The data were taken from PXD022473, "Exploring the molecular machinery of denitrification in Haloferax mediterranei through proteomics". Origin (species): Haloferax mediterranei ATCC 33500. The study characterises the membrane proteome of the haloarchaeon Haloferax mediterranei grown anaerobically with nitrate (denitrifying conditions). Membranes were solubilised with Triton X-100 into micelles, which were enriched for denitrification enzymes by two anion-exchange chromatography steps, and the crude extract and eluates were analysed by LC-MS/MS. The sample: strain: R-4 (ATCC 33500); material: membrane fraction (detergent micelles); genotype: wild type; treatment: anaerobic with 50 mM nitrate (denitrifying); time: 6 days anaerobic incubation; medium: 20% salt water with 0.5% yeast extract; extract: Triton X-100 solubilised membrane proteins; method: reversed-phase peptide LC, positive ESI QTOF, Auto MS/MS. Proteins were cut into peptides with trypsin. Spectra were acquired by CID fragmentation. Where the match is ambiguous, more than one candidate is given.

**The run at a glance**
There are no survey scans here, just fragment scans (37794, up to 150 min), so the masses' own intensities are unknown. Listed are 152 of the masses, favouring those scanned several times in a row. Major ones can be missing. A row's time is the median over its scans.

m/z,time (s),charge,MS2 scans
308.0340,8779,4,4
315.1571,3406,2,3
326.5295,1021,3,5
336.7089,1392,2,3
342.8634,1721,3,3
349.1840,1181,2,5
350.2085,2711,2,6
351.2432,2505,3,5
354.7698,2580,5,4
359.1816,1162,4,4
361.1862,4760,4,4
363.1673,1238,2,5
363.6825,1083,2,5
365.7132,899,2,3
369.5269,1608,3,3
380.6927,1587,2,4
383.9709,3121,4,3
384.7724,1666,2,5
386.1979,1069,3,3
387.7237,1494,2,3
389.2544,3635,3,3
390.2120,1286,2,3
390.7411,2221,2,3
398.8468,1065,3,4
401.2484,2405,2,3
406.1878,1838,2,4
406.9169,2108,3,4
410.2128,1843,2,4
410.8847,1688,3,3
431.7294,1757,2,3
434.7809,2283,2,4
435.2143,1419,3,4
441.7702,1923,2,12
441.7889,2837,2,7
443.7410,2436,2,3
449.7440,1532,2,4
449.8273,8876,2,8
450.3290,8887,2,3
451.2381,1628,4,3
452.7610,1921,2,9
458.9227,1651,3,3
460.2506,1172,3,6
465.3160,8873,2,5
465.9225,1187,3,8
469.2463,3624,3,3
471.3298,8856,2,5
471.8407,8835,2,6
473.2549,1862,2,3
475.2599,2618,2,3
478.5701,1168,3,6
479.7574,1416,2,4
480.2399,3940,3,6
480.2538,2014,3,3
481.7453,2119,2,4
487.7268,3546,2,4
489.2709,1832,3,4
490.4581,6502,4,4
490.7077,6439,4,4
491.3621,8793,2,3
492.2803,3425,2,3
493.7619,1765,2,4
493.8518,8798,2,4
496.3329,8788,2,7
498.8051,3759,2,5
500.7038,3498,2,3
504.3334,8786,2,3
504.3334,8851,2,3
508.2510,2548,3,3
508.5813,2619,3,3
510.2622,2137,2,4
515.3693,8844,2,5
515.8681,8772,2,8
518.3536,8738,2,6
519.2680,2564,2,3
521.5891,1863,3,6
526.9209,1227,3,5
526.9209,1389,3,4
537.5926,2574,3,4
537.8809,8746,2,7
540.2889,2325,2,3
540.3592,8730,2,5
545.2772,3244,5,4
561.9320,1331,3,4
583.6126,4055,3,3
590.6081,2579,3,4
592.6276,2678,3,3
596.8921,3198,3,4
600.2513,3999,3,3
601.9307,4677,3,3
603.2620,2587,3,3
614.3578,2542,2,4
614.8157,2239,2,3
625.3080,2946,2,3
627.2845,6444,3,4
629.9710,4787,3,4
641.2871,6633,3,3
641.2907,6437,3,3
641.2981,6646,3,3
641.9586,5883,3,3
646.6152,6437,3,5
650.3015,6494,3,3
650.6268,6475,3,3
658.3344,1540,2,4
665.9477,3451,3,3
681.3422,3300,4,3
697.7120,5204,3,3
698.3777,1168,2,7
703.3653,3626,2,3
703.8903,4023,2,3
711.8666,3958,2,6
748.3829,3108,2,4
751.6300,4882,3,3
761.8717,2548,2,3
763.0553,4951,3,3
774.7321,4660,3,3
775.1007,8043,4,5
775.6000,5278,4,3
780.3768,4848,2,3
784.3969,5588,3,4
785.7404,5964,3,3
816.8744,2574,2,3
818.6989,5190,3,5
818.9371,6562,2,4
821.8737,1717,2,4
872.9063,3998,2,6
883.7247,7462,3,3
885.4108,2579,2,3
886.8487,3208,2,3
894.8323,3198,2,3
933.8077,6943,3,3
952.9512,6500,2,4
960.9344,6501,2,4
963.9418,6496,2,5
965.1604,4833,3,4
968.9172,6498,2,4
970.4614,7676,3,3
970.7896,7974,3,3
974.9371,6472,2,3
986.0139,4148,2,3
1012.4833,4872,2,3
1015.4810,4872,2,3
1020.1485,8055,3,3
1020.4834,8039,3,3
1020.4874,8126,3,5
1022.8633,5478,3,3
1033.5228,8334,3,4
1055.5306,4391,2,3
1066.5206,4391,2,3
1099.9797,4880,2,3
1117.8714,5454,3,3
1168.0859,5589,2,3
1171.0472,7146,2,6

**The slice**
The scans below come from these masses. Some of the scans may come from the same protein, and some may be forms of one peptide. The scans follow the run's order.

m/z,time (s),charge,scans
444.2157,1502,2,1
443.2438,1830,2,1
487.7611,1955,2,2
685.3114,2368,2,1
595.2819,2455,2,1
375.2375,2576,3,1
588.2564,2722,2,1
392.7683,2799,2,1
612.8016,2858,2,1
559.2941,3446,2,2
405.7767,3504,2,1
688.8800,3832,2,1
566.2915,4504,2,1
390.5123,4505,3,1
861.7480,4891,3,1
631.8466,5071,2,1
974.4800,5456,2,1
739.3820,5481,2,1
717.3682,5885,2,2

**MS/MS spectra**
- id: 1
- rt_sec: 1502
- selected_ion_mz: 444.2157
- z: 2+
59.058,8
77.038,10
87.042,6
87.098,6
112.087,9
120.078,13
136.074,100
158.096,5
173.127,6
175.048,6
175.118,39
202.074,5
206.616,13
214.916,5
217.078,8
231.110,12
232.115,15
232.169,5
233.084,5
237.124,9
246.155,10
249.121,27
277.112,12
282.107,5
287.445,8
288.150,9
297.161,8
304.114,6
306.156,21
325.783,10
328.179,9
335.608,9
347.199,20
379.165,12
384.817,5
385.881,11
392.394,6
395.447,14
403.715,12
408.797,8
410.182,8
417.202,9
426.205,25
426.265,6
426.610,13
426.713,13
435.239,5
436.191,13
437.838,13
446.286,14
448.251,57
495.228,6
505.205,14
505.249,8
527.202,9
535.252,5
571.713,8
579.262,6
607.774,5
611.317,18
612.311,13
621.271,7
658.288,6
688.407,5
Sequence: EFYTTAR
P(correct): 0.80
Next best: something else [0.20]
Peak identities:
  112.087 imm(R-NH3)
  120.078 imm(F)
  136.074 imm(Y)
  175.118 y1
  246.155 y2
  249.121 a2
  277.112 b2
  297.161 y5-H2O(2+)
  306.156 y5(2+)
  347.199 y3
  448.251 y4
  611.317 y5

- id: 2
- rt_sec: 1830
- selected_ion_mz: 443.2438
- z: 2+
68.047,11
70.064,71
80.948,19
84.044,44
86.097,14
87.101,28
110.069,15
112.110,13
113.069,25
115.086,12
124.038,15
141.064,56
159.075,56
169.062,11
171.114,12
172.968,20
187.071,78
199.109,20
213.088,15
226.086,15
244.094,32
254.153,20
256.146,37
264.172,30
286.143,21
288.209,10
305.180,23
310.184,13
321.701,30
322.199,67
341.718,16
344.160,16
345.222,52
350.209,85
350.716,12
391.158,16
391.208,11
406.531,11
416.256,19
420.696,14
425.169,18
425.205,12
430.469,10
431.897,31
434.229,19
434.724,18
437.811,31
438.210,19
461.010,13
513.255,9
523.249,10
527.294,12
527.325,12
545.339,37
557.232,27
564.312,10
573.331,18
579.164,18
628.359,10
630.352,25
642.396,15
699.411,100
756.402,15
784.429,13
Sequence: GEGPTVGLR
P(correct): 0.99
Peak identities:
  70.064 imm(P)
  84.044 imm(E-H2O)
  86.097 imm(L/I)
  159.075 a2
  169.062 b2-H2O
  171.114 GL internal
  187.071 b2
  199.109 PT internal
  226.086 b3-H2O
  244.094 b3
  264.172 y5-H2O(2+)
  288.209 y2
  321.701 y6(2+)
  345.222 y3
  350.209 y7(2+)
  434.229 prec-H2O(2+)
  434.724 prec-NH3(2+)
  523.249 b6-H2O
  527.325 y5-H2O
  545.339 y5
  642.396 y6
  699.411 y7

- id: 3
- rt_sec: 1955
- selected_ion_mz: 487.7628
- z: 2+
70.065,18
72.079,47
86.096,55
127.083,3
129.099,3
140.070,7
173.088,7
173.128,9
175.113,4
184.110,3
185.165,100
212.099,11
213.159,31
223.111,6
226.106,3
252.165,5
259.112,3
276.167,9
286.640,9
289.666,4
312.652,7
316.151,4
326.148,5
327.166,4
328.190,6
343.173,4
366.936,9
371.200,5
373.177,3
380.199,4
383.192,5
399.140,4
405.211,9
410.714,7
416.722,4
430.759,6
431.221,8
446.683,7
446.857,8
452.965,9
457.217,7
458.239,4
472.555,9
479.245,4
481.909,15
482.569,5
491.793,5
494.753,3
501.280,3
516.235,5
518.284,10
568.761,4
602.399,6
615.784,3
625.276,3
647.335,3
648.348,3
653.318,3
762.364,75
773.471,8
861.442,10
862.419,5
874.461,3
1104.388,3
Sequence: IVDELETR
P(correct): 0.95
Peak identities:
  72.079 imm(V)
  86.096 imm(L/I)
  185.165 a2
  213.159 b2
  276.167 y2
  328.190 b3
  373.177 y6-NH3(2+)
  405.211 y3
  431.221 y7(2+)
  479.245 prec-NH3(2+)
  518.284 y4
  647.335 y5
  762.364 y6
  861.442 y7

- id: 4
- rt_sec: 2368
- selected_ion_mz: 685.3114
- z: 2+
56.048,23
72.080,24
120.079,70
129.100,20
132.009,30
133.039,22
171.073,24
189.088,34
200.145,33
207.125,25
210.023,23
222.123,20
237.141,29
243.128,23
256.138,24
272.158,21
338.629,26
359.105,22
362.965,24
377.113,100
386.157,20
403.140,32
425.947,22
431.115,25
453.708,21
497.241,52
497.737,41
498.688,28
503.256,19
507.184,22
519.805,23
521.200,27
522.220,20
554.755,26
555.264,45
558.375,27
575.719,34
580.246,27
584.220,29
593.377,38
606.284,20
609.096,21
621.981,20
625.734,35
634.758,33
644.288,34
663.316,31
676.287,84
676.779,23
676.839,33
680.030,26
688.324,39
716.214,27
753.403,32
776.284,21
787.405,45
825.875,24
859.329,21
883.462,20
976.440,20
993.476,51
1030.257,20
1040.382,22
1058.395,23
Sequence: unidentified

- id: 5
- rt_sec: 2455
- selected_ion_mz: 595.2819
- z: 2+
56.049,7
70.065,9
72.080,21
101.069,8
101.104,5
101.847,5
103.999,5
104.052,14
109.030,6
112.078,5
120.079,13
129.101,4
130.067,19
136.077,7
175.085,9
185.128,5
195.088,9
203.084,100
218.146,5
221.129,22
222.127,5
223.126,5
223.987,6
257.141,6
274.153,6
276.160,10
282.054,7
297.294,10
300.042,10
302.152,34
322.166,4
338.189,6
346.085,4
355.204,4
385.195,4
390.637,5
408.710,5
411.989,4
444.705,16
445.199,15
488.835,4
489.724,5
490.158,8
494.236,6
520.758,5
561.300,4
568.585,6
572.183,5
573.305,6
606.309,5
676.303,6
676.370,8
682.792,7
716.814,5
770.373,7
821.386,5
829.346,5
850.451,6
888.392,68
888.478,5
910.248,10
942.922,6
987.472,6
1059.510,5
Sequence: MAVPDDDELGK
P(correct): 0.90
Peak identities:
  70.065 imm(P)
  72.080 imm(V)
  104.052 imm(M)
  129.101 y1-H2O
  203.084 b2
  274.153 a3
  302.152 b3
  346.085 DDD internal
  444.705 y8(2+)
  494.236 y9(2+)
  520.758 y10-H2O(2+)
  572.183 PDDDE internal
  676.303 y6
  888.392 y8
  987.472 y9

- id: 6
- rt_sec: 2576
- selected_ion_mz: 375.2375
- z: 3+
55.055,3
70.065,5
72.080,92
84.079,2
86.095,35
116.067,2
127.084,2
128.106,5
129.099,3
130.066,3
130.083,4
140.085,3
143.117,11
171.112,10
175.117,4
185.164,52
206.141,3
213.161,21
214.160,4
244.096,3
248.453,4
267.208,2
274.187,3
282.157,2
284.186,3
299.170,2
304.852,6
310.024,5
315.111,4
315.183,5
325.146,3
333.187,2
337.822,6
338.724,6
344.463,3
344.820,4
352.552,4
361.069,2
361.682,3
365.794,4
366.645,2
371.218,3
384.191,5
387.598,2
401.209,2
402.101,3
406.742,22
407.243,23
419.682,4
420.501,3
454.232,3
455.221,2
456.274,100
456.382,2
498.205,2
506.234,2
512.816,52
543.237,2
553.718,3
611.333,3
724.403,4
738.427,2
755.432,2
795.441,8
Sequence: VLVALARPER
P(correct): 0.99
Peak identities:
  70.065 imm(P)
  72.080 imm(V)
  86.095 imm(L/I)
  143.117 VA-CO internal
  171.112 VA internal
  175.117 y1
  185.164 a2
  213.161 b2
  371.218 y6(2+)
  384.191 y3-NH3
  401.209 y3
  406.742 y7(2+)
  407.243 y7(2+) iso1
  456.274 y8(2+)
  512.816 y9(2+)
  611.333 y5-NH3
  724.403 y6-NH3
  795.441 y7-NH3

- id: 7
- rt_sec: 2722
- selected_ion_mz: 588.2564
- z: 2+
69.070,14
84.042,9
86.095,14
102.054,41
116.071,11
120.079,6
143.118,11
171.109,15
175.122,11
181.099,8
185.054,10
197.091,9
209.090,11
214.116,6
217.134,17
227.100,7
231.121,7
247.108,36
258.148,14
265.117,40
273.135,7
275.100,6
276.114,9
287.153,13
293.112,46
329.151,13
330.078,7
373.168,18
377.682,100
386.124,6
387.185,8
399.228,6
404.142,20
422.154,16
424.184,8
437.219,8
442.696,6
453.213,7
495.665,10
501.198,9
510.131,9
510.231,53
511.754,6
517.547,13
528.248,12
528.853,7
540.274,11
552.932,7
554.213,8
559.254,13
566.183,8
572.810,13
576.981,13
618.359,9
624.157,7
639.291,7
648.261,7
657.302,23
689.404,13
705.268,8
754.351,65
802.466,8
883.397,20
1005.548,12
Sequence: EYEPFGYDR
P(correct): 0.99
Peak identities:
  102.054 a1
  120.079 imm(F)
  175.122 y1
  247.108 y4-NH3(2+)
  265.117 a2
  275.100 b2-H2O
  293.112 b2
  329.151 y5(2+)
  377.682 y6(2+)
  404.142 b3-H2O
  422.154 b3
  453.213 y3
  501.198 b4-H2O
  510.231 y4
  639.291 y5-H2O
  648.261 b5-H2O
  657.302 y5
  754.351 y6
  883.397 y7

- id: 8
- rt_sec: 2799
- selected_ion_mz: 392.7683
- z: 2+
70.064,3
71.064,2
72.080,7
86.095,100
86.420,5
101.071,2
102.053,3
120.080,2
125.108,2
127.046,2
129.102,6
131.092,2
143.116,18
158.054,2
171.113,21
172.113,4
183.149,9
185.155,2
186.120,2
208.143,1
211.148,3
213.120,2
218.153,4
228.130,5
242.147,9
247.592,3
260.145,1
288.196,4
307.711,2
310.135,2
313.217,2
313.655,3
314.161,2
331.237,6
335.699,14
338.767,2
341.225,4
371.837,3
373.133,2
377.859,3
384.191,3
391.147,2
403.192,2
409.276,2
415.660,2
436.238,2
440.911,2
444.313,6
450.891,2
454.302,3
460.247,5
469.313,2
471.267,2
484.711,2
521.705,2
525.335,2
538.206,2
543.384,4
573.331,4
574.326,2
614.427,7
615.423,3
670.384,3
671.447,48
Sequence: LGAVLIAK
P(correct): 0.99
Peak identities:
  72.080 imm(V)
  86.095 imm(L/I)
  129.102 y1-H2O
  143.116 a2
  171.113 b2
  218.153 y2
  242.147 b3
  307.711 y6(2+)
  331.237 y3
  341.225 b4
  444.313 y4
  454.302 b5
  543.384 y5
  614.427 y6
  671.447 y7

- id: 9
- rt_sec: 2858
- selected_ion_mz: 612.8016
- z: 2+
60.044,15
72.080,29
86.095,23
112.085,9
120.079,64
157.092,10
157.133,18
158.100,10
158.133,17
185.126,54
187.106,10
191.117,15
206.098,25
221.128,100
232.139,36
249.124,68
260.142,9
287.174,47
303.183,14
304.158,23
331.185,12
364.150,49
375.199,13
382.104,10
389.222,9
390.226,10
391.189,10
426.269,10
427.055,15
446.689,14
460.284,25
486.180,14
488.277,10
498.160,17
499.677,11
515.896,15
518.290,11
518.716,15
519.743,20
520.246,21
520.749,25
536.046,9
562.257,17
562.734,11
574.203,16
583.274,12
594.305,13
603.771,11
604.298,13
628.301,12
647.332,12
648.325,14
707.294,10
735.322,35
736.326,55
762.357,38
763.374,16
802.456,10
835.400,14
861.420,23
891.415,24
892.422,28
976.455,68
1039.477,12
Sequence: TFDVDEETIR
P(correct): 0.90
Peak identities:
  72.080 imm(V)
  86.095 imm(L/I)
  112.085 imm(R-NH3)
  120.079 imm(F)
  221.128 a2
  249.124 b2
  364.150 b3
  518.290 y4
  562.257 y9(2+)
  603.771 prec-H2O(2+)
  647.332 y5
  707.294 b6
  762.357 y6
  861.420 y7
  976.455 y8

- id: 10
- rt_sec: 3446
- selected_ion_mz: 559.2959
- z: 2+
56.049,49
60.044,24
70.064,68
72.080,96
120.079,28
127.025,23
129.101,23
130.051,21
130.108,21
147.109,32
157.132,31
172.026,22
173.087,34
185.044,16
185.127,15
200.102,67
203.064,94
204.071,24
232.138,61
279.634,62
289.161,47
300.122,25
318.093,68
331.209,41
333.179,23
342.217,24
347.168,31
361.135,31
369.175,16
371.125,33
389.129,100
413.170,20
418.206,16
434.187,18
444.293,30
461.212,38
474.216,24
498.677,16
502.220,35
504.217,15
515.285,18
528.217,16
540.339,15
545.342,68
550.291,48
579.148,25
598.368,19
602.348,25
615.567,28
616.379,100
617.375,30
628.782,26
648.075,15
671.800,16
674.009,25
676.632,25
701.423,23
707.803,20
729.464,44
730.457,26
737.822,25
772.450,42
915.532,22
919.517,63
Sequence: SDDALATIVGR
P(correct): 0.99
Peak identities:
  60.044 a1
  72.080 imm(V)
  203.064 b2
  232.138 y2
  318.093 b3
  331.209 y3
  361.135 a4
  371.125 b4-H2O
  389.129 b4
  444.293 y4
  474.216 a5
  502.220 b5
  545.342 y5
  550.291 prec-H2O(2+)
  598.368 y6-H2O
  616.379 y6
  729.464 y7
  915.532 y9

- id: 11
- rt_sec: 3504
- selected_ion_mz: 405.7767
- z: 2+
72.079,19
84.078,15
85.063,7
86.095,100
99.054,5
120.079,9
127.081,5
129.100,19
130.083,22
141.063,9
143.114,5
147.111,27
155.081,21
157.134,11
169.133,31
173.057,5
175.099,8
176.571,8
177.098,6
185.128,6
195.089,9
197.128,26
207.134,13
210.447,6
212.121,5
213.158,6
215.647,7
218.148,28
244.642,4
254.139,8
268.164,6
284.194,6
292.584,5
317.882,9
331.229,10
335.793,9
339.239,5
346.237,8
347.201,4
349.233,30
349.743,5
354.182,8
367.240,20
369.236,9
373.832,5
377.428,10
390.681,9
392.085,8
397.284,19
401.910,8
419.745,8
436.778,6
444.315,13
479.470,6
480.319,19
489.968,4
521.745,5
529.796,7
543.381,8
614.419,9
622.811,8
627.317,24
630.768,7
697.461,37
Sequence: unidentified

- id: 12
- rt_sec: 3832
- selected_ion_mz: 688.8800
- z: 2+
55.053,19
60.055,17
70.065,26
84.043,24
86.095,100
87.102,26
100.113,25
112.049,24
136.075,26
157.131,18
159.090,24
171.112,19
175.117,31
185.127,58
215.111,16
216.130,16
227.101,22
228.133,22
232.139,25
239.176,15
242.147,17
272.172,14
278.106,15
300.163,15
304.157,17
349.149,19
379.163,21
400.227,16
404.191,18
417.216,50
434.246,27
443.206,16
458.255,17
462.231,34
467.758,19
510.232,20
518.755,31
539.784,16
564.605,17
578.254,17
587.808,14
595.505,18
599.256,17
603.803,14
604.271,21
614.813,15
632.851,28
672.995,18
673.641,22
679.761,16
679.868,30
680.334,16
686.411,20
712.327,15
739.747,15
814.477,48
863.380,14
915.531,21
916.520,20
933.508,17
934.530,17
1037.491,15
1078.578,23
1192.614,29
Sequence: LAGGYTGAVAVLER
P(correct): 0.99
Peak identities:
  84.043 imm(E-H2O)
  86.095 imm(L/I)
  136.075 imm(Y)
  157.131 a2
  175.117 y1
  185.127 b2
  228.133 GAV internal
  242.147 b3
  304.157 y2
  349.149 AGGY internal
  458.255 y9(2+)
  462.231 b5
  539.784 y10(2+)
  587.808 y12-H2O(2+)
  679.868 prec-H2O(2+)
  686.411 y6
  814.477 y8
  915.531 y9
  1078.578 y10
  1192.614 y12

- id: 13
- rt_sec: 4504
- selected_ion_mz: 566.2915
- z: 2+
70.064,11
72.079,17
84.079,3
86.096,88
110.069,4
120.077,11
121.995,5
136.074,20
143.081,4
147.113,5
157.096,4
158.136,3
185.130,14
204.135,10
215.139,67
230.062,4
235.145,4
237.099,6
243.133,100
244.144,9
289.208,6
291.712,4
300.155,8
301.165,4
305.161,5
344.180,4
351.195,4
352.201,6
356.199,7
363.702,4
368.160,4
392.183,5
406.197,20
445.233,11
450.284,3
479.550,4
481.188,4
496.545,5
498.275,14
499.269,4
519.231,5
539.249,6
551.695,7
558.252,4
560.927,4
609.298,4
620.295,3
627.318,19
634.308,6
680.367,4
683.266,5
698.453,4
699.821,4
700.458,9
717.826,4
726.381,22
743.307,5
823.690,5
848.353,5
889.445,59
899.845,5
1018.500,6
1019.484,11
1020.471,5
Sequence: LEYVEFFGK
P(correct): 0.99
Peak identities:
  72.079 imm(V)
  86.096 imm(L/I)
  136.074 imm(Y)
  147.113 y1
  204.135 y2
  215.139 a2
  243.133 b2
  363.702 y6(2+)
  392.183 EYV internal
  406.197 b3
  445.233 y7(2+)
  498.275 y4
  539.249 YVEF internal
  609.298 y5-H2O
  627.318 y5
  634.308 b5
  726.381 y6
  889.445 y7
  1018.500 y8

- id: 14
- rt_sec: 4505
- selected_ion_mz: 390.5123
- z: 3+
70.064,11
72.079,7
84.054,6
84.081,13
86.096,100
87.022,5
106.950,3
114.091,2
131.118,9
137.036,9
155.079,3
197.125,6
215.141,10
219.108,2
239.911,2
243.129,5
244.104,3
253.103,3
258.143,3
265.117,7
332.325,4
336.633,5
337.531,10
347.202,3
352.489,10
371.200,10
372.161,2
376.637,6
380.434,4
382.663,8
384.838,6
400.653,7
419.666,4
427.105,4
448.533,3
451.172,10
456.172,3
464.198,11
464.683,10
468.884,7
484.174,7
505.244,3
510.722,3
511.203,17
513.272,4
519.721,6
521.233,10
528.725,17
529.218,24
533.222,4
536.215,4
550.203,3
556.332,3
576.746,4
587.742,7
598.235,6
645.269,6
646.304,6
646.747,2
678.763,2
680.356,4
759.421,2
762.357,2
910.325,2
Sequence: no reliable match

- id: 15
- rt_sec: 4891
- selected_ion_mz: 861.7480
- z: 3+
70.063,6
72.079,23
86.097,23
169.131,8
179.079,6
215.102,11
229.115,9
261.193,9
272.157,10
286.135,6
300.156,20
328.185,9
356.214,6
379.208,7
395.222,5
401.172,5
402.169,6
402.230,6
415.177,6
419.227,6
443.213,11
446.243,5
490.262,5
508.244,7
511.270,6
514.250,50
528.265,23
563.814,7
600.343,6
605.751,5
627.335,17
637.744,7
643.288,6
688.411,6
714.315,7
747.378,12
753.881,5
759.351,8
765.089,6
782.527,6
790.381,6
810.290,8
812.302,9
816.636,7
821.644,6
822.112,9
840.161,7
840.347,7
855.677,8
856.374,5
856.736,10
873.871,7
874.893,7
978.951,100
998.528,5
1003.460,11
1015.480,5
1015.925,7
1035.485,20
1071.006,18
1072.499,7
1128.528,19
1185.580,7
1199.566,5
Sequence: VDIDALPITESDDSDHLPAAEGFR
P(correct): 0.90
Peak identities:
  70.063 imm(P)
  72.079 imm(V)
  86.097 imm(L/I)
  215.102 b2
  300.156 IDA internal
  328.185 b3
  379.208 y3
  443.213 b4
  490.262 y9-H2O(2+)
  508.244 y4
  514.250 b5
  528.265 PITES internal
  627.335 b6
  643.288 PITESD internal
  747.378 y7
  790.381 y22(3+)
  873.871 y16(2+)
  978.951 y18(2+)
  1035.485 y19(2+)
  1071.006 y20(2+)
  1128.528 y21(2+)
  1199.566 y11

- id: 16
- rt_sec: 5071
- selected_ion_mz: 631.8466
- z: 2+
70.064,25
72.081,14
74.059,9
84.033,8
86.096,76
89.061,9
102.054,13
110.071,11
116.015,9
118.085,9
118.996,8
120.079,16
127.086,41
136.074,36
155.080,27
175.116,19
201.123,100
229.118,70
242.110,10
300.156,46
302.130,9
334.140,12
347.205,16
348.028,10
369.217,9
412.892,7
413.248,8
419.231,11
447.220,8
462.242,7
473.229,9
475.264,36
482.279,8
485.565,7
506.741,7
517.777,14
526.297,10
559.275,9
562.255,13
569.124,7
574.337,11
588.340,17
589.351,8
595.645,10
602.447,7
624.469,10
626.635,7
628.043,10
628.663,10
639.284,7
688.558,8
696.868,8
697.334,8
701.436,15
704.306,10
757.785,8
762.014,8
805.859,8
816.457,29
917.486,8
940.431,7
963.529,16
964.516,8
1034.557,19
Sequence: DIAFDILQTAR
P(correct): 0.99
Peak identities:
  74.059 imm(T)
  86.096 imm(L/I)
  120.079 imm(F)
  175.116 y1
  201.123 a2
  229.118 b2
  300.156 b3
  334.140 AFD internal
  347.205 y3
  419.231 a4
  447.220 b4
  475.264 y4
  517.777 y9(2+)
  562.255 b5
  574.337 y10(2+)
  588.340 y5
  701.436 y6
  816.457 y7
  963.529 y8
  1034.557 y9

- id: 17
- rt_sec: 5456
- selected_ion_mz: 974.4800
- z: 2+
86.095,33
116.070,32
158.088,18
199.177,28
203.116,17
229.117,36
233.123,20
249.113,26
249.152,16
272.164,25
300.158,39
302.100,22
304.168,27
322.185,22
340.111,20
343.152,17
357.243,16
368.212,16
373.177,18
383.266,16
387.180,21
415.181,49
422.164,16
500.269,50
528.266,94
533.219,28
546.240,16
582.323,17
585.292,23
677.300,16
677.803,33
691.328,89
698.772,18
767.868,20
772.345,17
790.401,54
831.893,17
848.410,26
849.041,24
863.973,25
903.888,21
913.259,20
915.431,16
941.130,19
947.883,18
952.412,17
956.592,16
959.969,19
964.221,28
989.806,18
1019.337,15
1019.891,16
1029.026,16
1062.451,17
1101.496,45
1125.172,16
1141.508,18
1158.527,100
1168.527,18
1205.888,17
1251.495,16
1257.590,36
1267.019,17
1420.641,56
Sequence: DLDALYVGPEILDDDER
P(correct): 0.90
Peak identities:
  86.095 imm(L/I)
  229.117 b2
  415.181 b4
  500.269 a5
  528.266 b5
  691.328 b6
  790.401 b7
  1101.496 y9
  1141.508 y10-NH3
  1158.527 y10
  1257.590 y11
  1420.641 y12

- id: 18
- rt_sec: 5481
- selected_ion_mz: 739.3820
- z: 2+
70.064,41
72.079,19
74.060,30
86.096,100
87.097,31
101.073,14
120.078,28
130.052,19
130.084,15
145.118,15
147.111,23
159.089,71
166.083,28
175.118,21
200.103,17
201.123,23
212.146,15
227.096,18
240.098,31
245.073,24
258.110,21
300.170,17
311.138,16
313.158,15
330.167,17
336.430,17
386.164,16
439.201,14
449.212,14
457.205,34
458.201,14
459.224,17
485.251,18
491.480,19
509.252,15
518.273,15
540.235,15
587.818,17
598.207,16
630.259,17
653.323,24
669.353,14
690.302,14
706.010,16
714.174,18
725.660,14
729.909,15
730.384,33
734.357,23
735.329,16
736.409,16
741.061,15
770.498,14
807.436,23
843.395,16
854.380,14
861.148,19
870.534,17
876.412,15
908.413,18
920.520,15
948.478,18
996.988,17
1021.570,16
Sequence: [Acetyl]-SQQATIADLVSFR
P(correct): 0.90
Peak identities:
  72.079 imm(V)
  74.060 imm(T)
  86.096 imm(L/I)
  101.073 imm(Q)
  120.078 imm(F)
  130.052 b1
  175.118 y1
  240.098 b2-H2O
  258.110 b2
  386.164 b3
  439.201 b4-H2O
  457.205 b4
  540.235 b5-H2O
  653.323 b6-H2O
  730.384 prec-H2O(2+)
  736.409 y6
  807.436 y7
  920.520 y8
  1021.570 y9

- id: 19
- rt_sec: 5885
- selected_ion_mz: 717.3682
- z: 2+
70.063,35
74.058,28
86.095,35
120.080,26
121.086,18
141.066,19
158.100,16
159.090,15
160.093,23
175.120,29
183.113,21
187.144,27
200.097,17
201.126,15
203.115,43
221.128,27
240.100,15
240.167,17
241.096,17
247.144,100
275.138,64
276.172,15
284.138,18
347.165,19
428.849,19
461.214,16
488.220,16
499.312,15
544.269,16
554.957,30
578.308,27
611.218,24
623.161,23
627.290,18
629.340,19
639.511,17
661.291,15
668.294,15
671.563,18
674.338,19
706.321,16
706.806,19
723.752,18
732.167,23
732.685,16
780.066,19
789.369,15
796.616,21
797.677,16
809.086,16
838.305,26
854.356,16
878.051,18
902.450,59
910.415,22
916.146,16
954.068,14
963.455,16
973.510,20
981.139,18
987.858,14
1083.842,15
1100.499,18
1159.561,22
Sequence: no confident match

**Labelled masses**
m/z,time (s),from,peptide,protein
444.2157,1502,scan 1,EFYTTAR (uncertain),"abgB, if the peptide is right"
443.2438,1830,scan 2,GEGPTVGLR,abgB
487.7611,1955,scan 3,IVDELETR,abgB
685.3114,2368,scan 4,not assigned,-
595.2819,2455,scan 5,MAVPDDDELGK,abgB
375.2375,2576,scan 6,VLVALARPER,cat2
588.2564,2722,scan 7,EYEPFGYDR,atpI
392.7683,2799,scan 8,LGAVLIAK,atpI
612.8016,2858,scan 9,TFDVDEETIR,abgB
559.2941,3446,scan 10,SDDALATIVGR,abgB
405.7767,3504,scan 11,not assigned,-
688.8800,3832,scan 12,LAGGYTGAVAVLER,abgB
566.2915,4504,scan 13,LEYVEFFGK,atpI
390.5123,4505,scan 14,not assigned,-
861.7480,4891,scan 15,VDIDALPITESDDSDHLPAAEGFR,abgB
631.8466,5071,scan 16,DIAFDILQTAR,cat2
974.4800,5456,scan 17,DLDALYVGPEILDDDER,abgB
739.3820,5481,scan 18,[Acetyl]-SQQATIADLVSFR,abgB
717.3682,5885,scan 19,not assigned,-

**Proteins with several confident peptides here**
- Scans 2, 3, 5, 9, 10, 12, 15, 17 and 18: 9 peptides of Amidohydrolase (abgB, I3R4L9). These scans cover residues 2-14, 34-69, 87-133, 336-346 and 400-409 of its 427 residues. Scan 1 may belong here too.
- Scans 6 and 16: 2 peptides of Amino acid permease (cat2, I3R9Y6). These scans cover residues 487-496 and 567-577 of its 781 residues.
- Scans 7, 8 and 13: 3 peptides of A-type ATP synthase subunit I (atpI, I3R1C6). These scans cover residues 603-610, 699-707 and 715-723 of its 729 residues.